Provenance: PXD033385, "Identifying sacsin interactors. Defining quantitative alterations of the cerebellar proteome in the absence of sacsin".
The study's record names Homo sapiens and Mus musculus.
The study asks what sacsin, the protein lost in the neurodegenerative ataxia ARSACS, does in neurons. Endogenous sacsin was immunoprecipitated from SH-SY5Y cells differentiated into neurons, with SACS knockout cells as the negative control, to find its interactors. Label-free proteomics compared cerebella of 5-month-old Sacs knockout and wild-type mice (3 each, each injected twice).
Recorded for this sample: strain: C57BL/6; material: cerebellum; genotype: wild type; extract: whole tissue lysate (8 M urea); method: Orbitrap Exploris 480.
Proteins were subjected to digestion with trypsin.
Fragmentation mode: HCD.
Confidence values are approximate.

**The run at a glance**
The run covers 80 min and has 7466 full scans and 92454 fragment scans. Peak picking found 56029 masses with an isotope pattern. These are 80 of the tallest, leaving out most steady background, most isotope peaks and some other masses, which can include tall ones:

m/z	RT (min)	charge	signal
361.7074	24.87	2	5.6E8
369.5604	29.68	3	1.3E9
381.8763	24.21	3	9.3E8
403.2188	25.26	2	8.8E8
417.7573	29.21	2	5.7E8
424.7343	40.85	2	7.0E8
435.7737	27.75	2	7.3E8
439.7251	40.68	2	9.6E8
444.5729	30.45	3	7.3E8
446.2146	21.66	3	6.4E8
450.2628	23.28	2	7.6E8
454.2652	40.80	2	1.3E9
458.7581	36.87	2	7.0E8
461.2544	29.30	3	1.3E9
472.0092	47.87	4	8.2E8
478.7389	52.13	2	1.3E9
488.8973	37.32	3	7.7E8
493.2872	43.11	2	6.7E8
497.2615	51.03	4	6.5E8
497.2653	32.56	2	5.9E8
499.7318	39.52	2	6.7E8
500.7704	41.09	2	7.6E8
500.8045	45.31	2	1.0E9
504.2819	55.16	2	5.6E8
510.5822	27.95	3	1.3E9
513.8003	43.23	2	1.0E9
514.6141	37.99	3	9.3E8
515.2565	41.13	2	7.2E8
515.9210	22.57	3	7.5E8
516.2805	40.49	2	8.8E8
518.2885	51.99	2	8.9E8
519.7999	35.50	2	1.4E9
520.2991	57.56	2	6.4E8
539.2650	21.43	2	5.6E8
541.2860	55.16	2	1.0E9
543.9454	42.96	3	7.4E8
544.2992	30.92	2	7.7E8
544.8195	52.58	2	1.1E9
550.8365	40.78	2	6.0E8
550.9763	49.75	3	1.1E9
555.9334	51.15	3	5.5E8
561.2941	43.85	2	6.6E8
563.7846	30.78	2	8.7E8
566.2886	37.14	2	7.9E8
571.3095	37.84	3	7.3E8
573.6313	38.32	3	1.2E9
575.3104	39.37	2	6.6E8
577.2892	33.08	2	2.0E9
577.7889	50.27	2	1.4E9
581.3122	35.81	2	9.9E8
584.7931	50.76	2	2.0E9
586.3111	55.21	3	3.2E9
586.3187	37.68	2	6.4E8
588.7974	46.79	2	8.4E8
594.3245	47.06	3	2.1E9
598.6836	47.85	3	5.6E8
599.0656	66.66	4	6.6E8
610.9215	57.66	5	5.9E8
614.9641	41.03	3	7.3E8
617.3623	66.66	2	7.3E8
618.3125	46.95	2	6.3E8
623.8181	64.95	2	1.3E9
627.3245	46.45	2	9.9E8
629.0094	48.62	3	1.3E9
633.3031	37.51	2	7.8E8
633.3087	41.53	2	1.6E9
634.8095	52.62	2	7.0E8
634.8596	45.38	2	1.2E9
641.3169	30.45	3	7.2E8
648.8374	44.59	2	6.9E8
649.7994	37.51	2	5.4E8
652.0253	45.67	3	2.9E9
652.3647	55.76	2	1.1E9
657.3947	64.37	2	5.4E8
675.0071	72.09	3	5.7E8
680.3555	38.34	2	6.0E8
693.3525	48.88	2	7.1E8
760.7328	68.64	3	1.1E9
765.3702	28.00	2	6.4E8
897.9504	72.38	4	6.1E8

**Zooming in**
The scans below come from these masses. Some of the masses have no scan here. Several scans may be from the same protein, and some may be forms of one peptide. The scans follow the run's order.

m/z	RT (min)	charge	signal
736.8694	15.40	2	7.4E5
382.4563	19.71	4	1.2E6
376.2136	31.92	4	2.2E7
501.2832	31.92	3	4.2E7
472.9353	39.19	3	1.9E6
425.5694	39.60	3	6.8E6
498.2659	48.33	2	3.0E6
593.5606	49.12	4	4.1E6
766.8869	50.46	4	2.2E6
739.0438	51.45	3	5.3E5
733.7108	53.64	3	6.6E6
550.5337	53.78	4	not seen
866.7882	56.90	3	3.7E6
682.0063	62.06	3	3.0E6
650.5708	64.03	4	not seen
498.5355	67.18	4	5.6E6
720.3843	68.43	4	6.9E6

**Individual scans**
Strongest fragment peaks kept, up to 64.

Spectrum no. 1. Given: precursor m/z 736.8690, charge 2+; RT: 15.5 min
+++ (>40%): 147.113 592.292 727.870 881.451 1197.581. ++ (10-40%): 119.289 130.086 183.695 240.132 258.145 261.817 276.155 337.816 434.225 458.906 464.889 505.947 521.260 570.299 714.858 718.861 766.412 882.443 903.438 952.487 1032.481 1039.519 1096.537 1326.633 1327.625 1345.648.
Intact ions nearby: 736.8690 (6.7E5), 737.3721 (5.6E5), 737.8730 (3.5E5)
Sequences that fit:
#1 GGARVEPVDASGTEK [secure]
From: 4-trimethylaminobutyraldehyde dehydrogenase (Aldh9a1, Q9JLJ2)
Annotated peaks: 130.086: y1-NH3, 147.113: y1, 258.145: y2-H2O, 276.155: y2, 434.225: y4, 521.260: y5, 570.299: b6, 592.292: y6, 727.870: precursor-H2O++, 766.412: b8, 881.451: b9, 903.438: y9, 952.487: b10, 1032.481: y10, 1039.519: b11, 1096.537: b12, 1197.581: b13, 1326.633: b14, 1327.625: b14 M+1

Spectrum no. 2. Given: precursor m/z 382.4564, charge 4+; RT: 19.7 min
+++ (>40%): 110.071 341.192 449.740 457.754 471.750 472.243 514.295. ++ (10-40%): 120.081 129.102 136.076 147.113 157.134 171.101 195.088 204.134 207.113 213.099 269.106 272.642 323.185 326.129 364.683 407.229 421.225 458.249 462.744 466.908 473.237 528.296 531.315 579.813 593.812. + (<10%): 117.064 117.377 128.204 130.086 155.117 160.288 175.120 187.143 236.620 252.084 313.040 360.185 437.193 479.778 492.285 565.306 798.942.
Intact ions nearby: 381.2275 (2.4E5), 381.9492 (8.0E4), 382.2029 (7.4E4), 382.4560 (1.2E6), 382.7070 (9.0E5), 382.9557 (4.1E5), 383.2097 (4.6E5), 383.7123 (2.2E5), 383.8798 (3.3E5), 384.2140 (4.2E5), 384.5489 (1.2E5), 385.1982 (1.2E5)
Sequences that fit:
#1 AC[Carbamidomethyl]RRPSLTIMHGK [secure]
From: Syntaxin-binding protein 5-like (Stxbp5l, Q5DQR4)
Annotated peaks: 110.071: immonium H, 129.102: y1-H2O, 130.086: y1-NH3, 147.113: y1, 171.101: y3++, 195.088: internal HG, 204.134: y2, 236.620: y4++, 269.106: internal MH, 272.642: b4++, 323.185: y3-H2O, 326.129: internal MHG, 341.192: y3, 360.185: a3, 364.683: b6++, 421.225: b7++, 462.744: b8-H2O++, 471.750: b8++, 472.243: y4, 473.237: internal C[Carbamidomethyl]RR, 528.296: b9++, 593.812: b10++

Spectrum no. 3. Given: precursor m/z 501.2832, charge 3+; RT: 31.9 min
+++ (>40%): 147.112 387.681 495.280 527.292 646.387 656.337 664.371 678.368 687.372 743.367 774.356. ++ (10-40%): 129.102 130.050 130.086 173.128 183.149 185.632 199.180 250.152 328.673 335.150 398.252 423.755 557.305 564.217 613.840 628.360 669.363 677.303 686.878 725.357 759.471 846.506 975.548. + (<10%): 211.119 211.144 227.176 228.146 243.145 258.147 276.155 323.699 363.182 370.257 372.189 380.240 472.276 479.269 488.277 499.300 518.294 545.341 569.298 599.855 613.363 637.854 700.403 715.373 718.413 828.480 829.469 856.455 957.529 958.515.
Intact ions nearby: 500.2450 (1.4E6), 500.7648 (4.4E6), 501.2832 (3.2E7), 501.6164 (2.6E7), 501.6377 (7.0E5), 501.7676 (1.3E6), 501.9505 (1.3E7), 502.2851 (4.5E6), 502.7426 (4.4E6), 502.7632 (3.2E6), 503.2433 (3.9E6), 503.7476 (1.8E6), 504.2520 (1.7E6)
Sequences that fit:
#1 ARGLEESITRLEK [secure]
From: Paralemmin-1 (Palm, Q9Z0P4)
Annotated peaks: 129.102: y1-H2O, 130.086: y1-NH3, 147.112: y1, 211.119: b2-NH3, 228.146: b2, 258.147: y2-H2O, 276.155: y2, 323.699: y5++, 328.673: b6++, 363.182: b7-H2O++, 370.257: a4, 372.189: b7++, 380.240: y6++, 398.252: b4, 423.755: y7++, 479.269: y8-H2O++, 488.277: y8++, 495.280: precursor-H2O+++, 499.300: a5, 527.292: b5, 545.341: y4, 557.305: b10++, 613.840: b11++, 637.854: y11++, 646.387: y5, 656.337: b6, 669.363: b12-H2O++, 678.368: b12++, 715.373: a7, 725.357: b7-H2O, 743.367: b7, 759.471: y6, 829.469: y7-NH3, 846.506: y7, 856.455: b8, 957.529: y8-H2O, 958.515: y8-NH3, 975.548: y8

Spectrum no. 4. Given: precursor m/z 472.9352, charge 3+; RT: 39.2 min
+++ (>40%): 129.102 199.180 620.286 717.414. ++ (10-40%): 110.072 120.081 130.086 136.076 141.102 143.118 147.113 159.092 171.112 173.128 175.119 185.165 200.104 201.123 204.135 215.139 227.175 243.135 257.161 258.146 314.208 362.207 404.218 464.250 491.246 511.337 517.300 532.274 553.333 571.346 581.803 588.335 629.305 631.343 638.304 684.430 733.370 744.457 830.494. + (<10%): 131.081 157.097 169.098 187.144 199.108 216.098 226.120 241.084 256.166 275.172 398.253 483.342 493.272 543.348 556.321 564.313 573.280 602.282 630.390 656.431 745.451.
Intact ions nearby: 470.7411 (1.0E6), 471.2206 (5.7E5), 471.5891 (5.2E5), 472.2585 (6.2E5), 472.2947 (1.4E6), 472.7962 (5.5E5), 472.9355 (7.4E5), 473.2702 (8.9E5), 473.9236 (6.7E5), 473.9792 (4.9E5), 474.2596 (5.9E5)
Sequences that fit:
#1 KIIESIIEESQK [secure]
From: WD repeat-containing protein 44 (Wdr44, Q6NVE8)
Annotated peaks: 129.102: y1-H2O, 130.086: y1-NH3, 147.113: y1, 257.161: y2-H2O, 258.146: y2-NH3, 275.172: y2, 314.208: internal SII, 362.207: y3, 491.246: y4, 543.348: a5, 553.333: b5-H2O, 571.346: b5, 602.282: y5-H2O, 620.286: y5, 656.431: a6, 684.430: b6, 733.370: y6

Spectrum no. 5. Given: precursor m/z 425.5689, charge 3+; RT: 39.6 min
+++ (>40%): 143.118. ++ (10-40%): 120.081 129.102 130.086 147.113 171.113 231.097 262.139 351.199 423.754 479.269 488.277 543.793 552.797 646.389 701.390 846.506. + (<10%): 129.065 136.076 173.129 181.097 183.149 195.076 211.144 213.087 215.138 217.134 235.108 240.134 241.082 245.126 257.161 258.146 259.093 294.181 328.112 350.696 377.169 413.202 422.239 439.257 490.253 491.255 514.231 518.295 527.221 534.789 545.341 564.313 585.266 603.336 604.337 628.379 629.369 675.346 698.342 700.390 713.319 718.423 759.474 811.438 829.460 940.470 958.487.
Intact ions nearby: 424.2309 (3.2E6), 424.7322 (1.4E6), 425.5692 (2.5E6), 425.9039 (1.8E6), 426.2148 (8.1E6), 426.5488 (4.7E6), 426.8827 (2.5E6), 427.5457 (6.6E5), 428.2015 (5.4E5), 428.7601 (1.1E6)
Against scan 3, the neutral mass is about 227.14 Da lighter. Recurring here: that scan's y1, y4, y5, y6, y7, y7++ and y8++. Moved by the same mass: scan 3's b4 to 171.113 (b2 here).
Sequences that fit:
#1 GLEESITRLEK [secure]
From: Paralemmin-1 (Palm, Q9Z0P4)
Annotated peaks: 129.102: y1-H2O, 130.086: y1-NH3, 143.118: a2, 147.113: y1, 171.113: b2, 215.138: internal IT, 231.097: internal EE-CO, 241.082: internal EE-H2O, 258.146: y2-H2O, 259.093: internal EE, 423.754: y7++, 479.269: y8-H2O++, 488.277: y8++, 543.793: y9-H2O++, 545.341: y4, 552.797: y9++, 628.379: y5-H2O, 629.369: y5-NH3, 646.389: y5, 759.474: y6, 846.506: y7

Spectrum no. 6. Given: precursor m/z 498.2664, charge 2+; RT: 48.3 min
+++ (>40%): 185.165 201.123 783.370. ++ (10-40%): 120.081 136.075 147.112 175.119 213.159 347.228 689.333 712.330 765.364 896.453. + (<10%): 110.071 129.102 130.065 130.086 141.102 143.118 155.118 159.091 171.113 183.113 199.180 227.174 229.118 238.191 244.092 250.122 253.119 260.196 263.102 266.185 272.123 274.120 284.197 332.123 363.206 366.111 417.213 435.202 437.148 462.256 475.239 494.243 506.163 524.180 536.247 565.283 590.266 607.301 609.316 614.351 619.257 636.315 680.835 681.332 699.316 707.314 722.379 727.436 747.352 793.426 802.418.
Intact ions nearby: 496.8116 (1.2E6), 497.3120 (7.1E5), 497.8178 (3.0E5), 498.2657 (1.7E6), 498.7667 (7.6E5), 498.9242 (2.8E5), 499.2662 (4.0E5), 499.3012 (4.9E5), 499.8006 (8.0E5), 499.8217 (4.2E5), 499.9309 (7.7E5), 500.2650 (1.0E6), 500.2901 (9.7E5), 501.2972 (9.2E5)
Sequences that fit:
#1 VIACFDSLK [secure]
From: Muscleblind-like protein 1 (Mbnl1, Q9JKP5) (or a close relative)
Annotated peaks: 120.081: immonium F, 129.102: y1-H2O, 130.086: y1-NH3, 147.112: y1, 183.113: internal SL-H2O, 185.165: a2, 201.123: internal SL, 213.159: b2, 260.196: y2, 263.102: internal FD, 266.185: b3-H2O, 284.197: b3, 347.228: y3, 366.111: internal CFD, 435.202: internal IACF, 437.148: internal ACFD, 462.256: y4, 712.330: y6, 765.364: y7-H2O, 783.370: y7, 896.453: y8

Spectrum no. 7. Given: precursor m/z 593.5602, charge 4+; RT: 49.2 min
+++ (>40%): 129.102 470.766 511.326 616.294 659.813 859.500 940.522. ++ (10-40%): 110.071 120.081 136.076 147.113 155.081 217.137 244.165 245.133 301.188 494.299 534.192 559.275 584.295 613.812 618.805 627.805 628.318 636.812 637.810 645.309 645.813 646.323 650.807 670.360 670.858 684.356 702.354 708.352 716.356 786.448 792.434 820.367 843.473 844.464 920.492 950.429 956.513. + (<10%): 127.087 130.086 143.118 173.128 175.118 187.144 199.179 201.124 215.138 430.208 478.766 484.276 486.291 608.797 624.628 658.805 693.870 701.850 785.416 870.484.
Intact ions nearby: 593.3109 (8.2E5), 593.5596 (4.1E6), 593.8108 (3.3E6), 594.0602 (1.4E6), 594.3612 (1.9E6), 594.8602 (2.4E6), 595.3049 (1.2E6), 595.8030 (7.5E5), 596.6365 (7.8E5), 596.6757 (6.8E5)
Sequences that fit:
#1 RM[Oxidation]DDQRVTVNSLPGFQPIGPK [secure]
From: Purkinje cell protein 2 (Pcp2, P12660)
Annotated peaks: 120.081: immonium F, 127.087: internal PG-CO, 129.102: y1-H2O, 130.086: y1-NH3, 147.113: y1, 155.081: internal PG, 173.128: internal VT-CO, 201.124: internal VT, 244.165: y2, 301.188: y3, 430.208: internal PGFQ, 470.766: y9++, 494.299: y5-NH3, 511.326: y5, 534.192: b4, 559.275: b9++, 616.294: b10++, 650.807: b11-H2O++, 659.813: b11++, 716.356: b12++, 786.448: y7, 843.473: y8, 940.522: y9

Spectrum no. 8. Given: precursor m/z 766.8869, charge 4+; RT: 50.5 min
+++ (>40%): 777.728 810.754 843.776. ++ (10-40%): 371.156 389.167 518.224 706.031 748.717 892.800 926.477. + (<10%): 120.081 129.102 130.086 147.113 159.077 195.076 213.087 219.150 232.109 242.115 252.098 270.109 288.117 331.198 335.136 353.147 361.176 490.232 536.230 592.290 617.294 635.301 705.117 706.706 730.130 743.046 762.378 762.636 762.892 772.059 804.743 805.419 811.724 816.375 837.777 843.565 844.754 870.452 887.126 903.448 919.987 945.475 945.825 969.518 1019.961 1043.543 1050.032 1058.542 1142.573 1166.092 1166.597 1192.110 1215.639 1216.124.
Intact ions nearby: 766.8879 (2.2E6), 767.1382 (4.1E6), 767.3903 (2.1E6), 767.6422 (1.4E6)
Against scan 1, this peptide measures about 1591.80 Da heavier. Recurring here: scan 1's y1, y6 and y9.
Sequences that fit:
#1 [Acetyl]-STGTFVVSQPLNYRGGARVEPVDASGTEK [probable]
From: 4-trimethylaminobutyraldehyde dehydrogenase (Aldh9a1, Q9JLJ2)
Annotated peaks: 120.081: immonium F, 129.102: y1-H2O, 130.086: y1-NH3, 147.113: y1, 159.077: internal TG, 213.087: b2-H2O, 270.109: b3-H2O, 288.117: b3, 371.156: b4-H2O, 389.167: b4, 518.224: b5-H2O, 536.230: b5, 592.290: y6, 617.294: b6-H2O, 635.301: b6, 706.031: y20+++, 748.717: y21+++, 762.378: precursor-H2O++++, 762.636: precursor-NH3++++, 762.892: precursor-NH3++++ M+1, 777.728: y22+++, 810.754: y23+++, 843.776: y24+++, 892.800: y25+++, 903.448: y9, 926.477: y26+++, 945.475: y27+++, 1050.032: y20-NH3++, 1058.542: y20++, 1142.573: b11-NH3, 1166.092: y22++, 1166.597: y22++ M+1, 1215.639: y23++

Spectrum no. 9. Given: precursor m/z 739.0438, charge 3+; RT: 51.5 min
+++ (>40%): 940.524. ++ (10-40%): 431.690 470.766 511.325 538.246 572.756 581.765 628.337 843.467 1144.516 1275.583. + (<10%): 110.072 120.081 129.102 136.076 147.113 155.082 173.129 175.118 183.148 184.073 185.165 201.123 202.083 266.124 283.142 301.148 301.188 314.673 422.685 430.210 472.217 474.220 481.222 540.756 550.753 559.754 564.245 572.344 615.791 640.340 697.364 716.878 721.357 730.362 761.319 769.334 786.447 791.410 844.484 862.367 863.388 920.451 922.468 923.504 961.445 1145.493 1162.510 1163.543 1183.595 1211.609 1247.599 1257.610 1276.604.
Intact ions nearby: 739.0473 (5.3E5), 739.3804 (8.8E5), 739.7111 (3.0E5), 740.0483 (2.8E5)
Relative to scan 7, the neutral mass is about 156.10 Da lighter. The peaks in common include that scan's y1, y3, y5, y7, y8, y9 and y9++. Moved by the same mass, divided by the ion's charge: that scan's b9++ to 481.222 (b8++ here), b10++ to 538.246 (b9++ here), b11++ to 581.765 (b10++ here).
Sequences that fit:
#1 M[Oxidation]DDQRVTVNSLPGFQPIGPK [secure]
From: Purkinje cell protein 2 (Pcp2, P12660)
Annotated peaks: 120.081: immonium F, 129.102: y1-H2O, 147.113: y1, 155.082: internal PG, 173.129: internal VT-CO, 184.073: internal NS-H2O, 201.123: internal VT, 202.083: internal NS, 283.142: internal VNS-H2O, 301.148: internal VNS, 301.188: y3, 422.685: b7-H2O++, 430.210: internal PGFQ, 431.690: b7++, 470.766: y9++, 472.217: b8-H2O++, 481.222: b8++, 511.325: y5, 538.246: b9++, 572.756: b10-H2O++, 581.765: b10++, 640.340: internal PGFQPI, 761.319: b6, 786.447: y7, 843.467: y8, 862.367: b7, 923.504: y9-NH3, 940.524: y9, 961.445: b8, 1144.516: b10-H2O, 1145.493: b10-NH3, 1162.510: b10, 1247.599: a11, 1257.610: b11-H2O, 1275.583: b11

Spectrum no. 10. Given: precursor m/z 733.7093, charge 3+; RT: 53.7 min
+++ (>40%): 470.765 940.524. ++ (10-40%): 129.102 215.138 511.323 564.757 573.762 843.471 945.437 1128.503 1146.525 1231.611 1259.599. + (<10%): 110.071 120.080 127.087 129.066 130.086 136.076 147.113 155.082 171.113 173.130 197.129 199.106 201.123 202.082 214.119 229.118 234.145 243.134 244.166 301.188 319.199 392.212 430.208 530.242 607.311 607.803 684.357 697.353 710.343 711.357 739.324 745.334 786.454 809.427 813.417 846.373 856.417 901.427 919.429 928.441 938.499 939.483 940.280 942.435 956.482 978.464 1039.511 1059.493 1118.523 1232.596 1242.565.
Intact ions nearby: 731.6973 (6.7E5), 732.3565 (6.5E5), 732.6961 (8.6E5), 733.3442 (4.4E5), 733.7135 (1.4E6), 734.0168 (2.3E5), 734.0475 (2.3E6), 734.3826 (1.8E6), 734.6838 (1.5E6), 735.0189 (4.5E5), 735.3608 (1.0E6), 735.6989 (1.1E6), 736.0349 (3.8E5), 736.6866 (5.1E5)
Compared with scan 9, this peptide measures about 16.00 Da lighter. Shared peaks include that scan's y1, y3, y5, y7, y8, y9 and y9++. Shifted by that mass, divided by the ion's charge: that scan's b7 to 846.373, b8 to 945.437, b9++ to 530.242, b10 to 1146.525, b10++ to 573.762.
Sequences that fit:
#1 MDDQRVTVNSLPGFQPIGPK [secure]
From: Purkinje cell protein 2 (Pcp2, P12660)
Annotated peaks: 120.080: immonium F, 127.087: internal PG-CO, 129.102: y1-H2O, 130.086: y1-NH3, 147.113: y1, 155.082: internal PG, 171.113: internal IG, 173.130: internal VT-CO, 201.123: internal VT, 202.082: internal NS, 214.119: internal VN, 244.166: y2, 301.188: y3, 430.208: internal PGFQ, 470.765: y9++, 511.323: y5, 530.242: b9++, 564.757: b10-H2O++, 573.762: b10++, 745.334: b6, 786.454: y7, 843.471: y8, 846.373: b7, 940.524: y9, 945.437: b8, 1059.493: b9, 1118.523: a10, 1128.503: b10-H2O, 1146.525: b10, 1231.611: a11, 1242.565: b11-NH3, 1259.599: b11

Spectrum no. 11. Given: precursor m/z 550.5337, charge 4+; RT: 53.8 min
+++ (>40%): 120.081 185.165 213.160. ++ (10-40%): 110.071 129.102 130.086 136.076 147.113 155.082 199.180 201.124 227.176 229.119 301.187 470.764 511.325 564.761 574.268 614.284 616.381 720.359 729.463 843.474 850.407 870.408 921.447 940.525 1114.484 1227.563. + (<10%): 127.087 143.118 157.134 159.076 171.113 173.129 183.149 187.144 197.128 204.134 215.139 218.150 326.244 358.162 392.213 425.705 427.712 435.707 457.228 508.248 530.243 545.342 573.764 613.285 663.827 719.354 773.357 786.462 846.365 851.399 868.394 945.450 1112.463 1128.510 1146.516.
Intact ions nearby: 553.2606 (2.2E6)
The same neutral mass as scan 10, in a different charge state and at about the same time. The peaks in common include scan 10's b10++, y1, y3, y5, y7, y8, y9 and y9++.
Sequences that fit:
#1 MDDQRVTVNSLPGFQPIGPK [secure]
From: Purkinje cell protein 2 (Pcp2, P12660)
Annotated peaks: 120.081: immonium F, 129.102: y1-H2O, 130.086: y1-NH3, 147.113: y1, 301.187: y3, 470.764: y9++, 511.325: y5, 530.243: b9++, 564.761: b10-H2O++, 573.764: b10++, 786.462: y7, 843.474: y8, 846.365: b7, 940.525: y9, 945.450: b8, 1128.510: b10-H2O, 1146.516: b10
Probable second peptide in the scan: DAAHLLNDALAIREK (3+, m/z 550.64): 508.248: b5, 545.342: y4, 616.381: y5, 729.463: y6, 850.407: b8, 921.447: b9

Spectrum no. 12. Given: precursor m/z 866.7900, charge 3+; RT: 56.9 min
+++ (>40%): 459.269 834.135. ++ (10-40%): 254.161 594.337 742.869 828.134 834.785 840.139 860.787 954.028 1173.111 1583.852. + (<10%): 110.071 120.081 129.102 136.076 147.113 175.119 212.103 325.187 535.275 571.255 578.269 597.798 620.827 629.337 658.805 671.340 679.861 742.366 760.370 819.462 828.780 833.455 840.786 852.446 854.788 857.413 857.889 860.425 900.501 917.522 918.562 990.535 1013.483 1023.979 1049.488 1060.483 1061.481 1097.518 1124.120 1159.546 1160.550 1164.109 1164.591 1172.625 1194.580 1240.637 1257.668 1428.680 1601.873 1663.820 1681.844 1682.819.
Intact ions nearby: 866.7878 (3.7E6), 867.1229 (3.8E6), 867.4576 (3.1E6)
Sequences that fit:
#1 RPGTLS[Phospho]PQPLLTPQDPAALSFRR [favoured]
#2 RPGT[Phospho]LSPQPLLTPQDPAALSFRR [outside chance]
From: Purkinje cell protein 2 (Pcp2, P12660)
Annotated peaks (first sequence): 120.081: immonium F, 175.119: y1, 254.161: b2, 459.269: y8++, 594.337: b6-H3PO4, 620.827: b11++, 629.337: y11++, 679.861: y12++, 834.135: precursor-H3PO4+++, 860.787: precursor-H2O+++, 900.501: y8-NH3, 917.522: y8, 954.028: y17++, 1124.120: y21-H3PO4++, 1164.591: y21-NH3++, 1173.111: y21++, 1240.637: b11, 1257.668: y11, 1583.852: b15-H3PO4, 1663.820: b15-H2O, 1681.844: b15

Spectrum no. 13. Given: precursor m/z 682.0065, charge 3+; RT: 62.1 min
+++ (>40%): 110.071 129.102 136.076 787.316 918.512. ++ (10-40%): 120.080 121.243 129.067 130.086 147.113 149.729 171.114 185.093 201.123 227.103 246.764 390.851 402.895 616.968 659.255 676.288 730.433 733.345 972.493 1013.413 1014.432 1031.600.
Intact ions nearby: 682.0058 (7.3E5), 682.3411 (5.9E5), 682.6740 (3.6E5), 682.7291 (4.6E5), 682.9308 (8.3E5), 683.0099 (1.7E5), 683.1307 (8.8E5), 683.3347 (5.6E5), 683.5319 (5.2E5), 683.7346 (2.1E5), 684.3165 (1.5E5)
Sequences that fit:
#1 ERDEEQPELSTVEELIK [probable]
From: Phospholipid transfer protein C2CD2L (C2cd2l, Q80X80)
Annotated peaks: 129.102: y1-H2O, 130.086: y1-NH3, 147.113: y1, 201.123: internal LS, 227.103: internal PE, 659.255: b5, 730.433: y6, 787.316: b6, 918.512: y8, 1013.413: b8, 1031.600: y9

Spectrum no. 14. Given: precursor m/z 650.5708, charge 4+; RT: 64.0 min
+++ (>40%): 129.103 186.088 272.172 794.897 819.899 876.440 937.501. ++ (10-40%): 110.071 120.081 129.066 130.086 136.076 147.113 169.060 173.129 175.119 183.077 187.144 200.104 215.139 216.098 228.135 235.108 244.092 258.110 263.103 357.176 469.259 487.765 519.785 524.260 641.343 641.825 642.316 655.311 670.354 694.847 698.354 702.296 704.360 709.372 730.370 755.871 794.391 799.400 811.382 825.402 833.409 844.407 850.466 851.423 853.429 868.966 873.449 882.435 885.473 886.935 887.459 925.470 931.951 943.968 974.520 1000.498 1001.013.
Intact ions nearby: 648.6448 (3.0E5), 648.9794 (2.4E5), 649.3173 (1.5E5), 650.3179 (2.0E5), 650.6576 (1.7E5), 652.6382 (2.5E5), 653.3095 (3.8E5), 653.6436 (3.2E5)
Sequences that fit:
#1 NEEQVLNAIEAYTEHRPEITSR [probable]
From: Protein zer-1 homolog (Zer1, Q80ZJ6)
Annotated peaks: 110.071: immonium H, 136.076: immonium Y, 175.119: y1, 216.098: a2, 244.092: b2, 357.176: internal EQV, 694.847: y11++, 730.370: y12++, 794.897: y13++, 851.423: y14++, 886.935: y15++, 943.968: y16++, 1000.498: y17++

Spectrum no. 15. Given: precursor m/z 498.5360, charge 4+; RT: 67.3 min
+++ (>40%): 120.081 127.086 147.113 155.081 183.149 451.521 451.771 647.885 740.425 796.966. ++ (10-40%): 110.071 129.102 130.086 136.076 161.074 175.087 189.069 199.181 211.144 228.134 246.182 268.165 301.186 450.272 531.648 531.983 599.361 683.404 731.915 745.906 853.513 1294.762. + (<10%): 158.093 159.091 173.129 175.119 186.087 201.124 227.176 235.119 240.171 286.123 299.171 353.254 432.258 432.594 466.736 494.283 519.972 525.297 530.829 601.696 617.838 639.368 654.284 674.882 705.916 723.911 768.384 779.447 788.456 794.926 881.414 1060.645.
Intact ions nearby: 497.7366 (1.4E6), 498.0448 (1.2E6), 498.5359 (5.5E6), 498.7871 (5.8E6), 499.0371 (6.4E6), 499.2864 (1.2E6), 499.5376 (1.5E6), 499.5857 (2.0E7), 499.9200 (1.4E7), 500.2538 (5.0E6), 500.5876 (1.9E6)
Sequences that fit:
#1 MGPLINAPHLERVLGFVK [secure]
From: 4-trimethylaminobutyraldehyde dehydrogenase (Aldh9a1, Q9JLJ2)
Annotated peaks: 110.071: immonium H, 120.081: immonium F, 127.086: internal GP-CO, 129.102: y1-H2O, 130.086: y1-NH3, 147.113: y1, 155.081: internal GP, 158.093: internal NA-CO, 161.074: a2, 183.149: internal PL-CO, 186.087: internal NA, 189.069: b2, 199.181: internal LI-CO, 211.144: internal PL, 227.176: internal LI, 228.134: internal IN, 235.119: internal PH, 246.182: y2, 268.165: internal GPL, 286.123: b3, 299.171: internal INA, 432.258: y11+++, 432.594: y11+++ M+1, 450.272: y4, 451.521: y16++++, 451.771: y16++++ M+1, 494.283: precursor-NH3++++, 530.829: y9++, 531.648: y14+++, 531.983: y14+++ M+1, 599.361: y10++, 601.696: y16+++, 639.368: y11-NH3++, 647.885: y11++, 683.404: y12++, 731.915: y13-NH3++, 740.425: y13++, 788.456: y14-NH3++, 796.966: y14++, 853.513: y15++, 1060.645: y9, 1294.762: y11

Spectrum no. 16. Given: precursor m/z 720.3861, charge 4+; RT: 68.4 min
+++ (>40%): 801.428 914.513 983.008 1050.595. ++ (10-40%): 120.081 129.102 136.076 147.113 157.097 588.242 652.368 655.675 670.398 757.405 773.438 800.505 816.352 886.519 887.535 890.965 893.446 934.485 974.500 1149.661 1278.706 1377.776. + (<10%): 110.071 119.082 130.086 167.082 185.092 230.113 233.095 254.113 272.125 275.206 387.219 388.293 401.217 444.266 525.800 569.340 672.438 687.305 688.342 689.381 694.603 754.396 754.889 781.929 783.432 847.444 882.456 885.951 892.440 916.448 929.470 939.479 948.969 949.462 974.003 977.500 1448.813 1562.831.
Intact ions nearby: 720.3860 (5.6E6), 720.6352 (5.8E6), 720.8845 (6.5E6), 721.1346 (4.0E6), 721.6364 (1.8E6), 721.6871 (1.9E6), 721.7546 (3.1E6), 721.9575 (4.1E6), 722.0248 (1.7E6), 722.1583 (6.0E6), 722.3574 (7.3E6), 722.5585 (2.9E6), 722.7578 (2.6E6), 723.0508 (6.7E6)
Sequences that fit:
#1 ADRIITMLPSSMNAVEVYSGANGILKK [secure]
From: 3-hydroxyisobutyrate dehydrogenase, mitochondrial (Hibadh, Q99L13)
Annotated peaks: 129.102: y1-H2O, 130.086: y1-NH3, 136.076: immonium Y, 147.113: y1, 157.097: internal PS-CO, 167.082: internal PS-H2O, 185.092: internal PS, 233.095: internal TM, 254.113: internal PSS-H2O, 272.125: internal PSS, 275.206: y2, 388.293: y3, 401.217: b7++, 444.266: y9++, 525.800: y10++, 569.340: b5, 588.242: internal PSSMNA, 652.368: b6-H2O, 655.675: y19+++, 672.438: y6, 689.381: y13++, 773.438: a7, 781.929: y15++, 800.505: y8, 801.428: b7, 847.444: y16++, 882.456: y17-NH3++, 886.519: a8, 887.535: y9, 890.965: y17++, 914.513: b8, 934.485: y18++, 974.003: y19-H2O++, 974.500: y19-NH3++, 983.008: y19++, 1050.595: y10, 1149.661: y11, 1278.706: y12, 1377.776: y13, 1448.813: y14

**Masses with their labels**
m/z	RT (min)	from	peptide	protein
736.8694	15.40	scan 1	GGARVEPVDASGTEK	Aldh9a1
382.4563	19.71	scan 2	AC[Carbamidomethyl]RRPSLTIMHGK	Stxbp5l
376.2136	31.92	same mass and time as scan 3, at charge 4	ARGLEESITRLEK	Palm
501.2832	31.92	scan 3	ARGLEESITRLEK	Palm
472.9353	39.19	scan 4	KIIESIIEESQK	Wdr44
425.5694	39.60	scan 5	GLEESITRLEK	Palm
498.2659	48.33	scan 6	VIACFDSLK	Mbnl1 (or a close relative)
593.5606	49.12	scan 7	RM[Oxidation]DDQRVTVNSLPGFQPIGPK	Pcp2
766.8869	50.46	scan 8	[Acetyl]-STGTFVVSQPLNYRGGARVEPVDASGTEK	Aldh9a1
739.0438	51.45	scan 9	M[Oxidation]DDQRVTVNSLPGFQPIGPK	Pcp2
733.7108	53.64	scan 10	MDDQRVTVNSLPGFQPIGPK	Pcp2
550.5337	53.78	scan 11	MDDQRVTVNSLPGFQPIGPK	Pcp2
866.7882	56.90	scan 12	RPGTLS[Phospho]PQPLLTPQDPAALSFRR (site uncertain)	Pcp2
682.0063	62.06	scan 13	ERDEEQPELSTVEELIK	C2cd2l
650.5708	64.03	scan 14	NEEQVLNAIEAYTEHRPEITSR	Zer1
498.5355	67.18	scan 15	MGPLINAPHLERVLGFVK	Aldh9a1
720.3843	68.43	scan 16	ADRIITMLPSSMNAVEVYSGANGILKK	Hibadh

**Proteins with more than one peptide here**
- Scans 1, 8 and 15: 3 peptides of 4-trimethylaminobutyraldehyde dehydrogenase (Aldh9a1, Q9JLJ2). These scans cover residues 2-30 and 327-344 of its 494 residues.
- Scans 3 and 5: 2 peptides of Paralemmin-1 (Palm, Q9Z0P4). These scans cover residues 81-93 of its 383 residues.
- Scans 7, 9, 10, 11 and 12: 3 peptides of Purkinje cell protein 2 (Pcp2, P12660). These scans cover residues 61-81 and 87-109 of its 120 residues.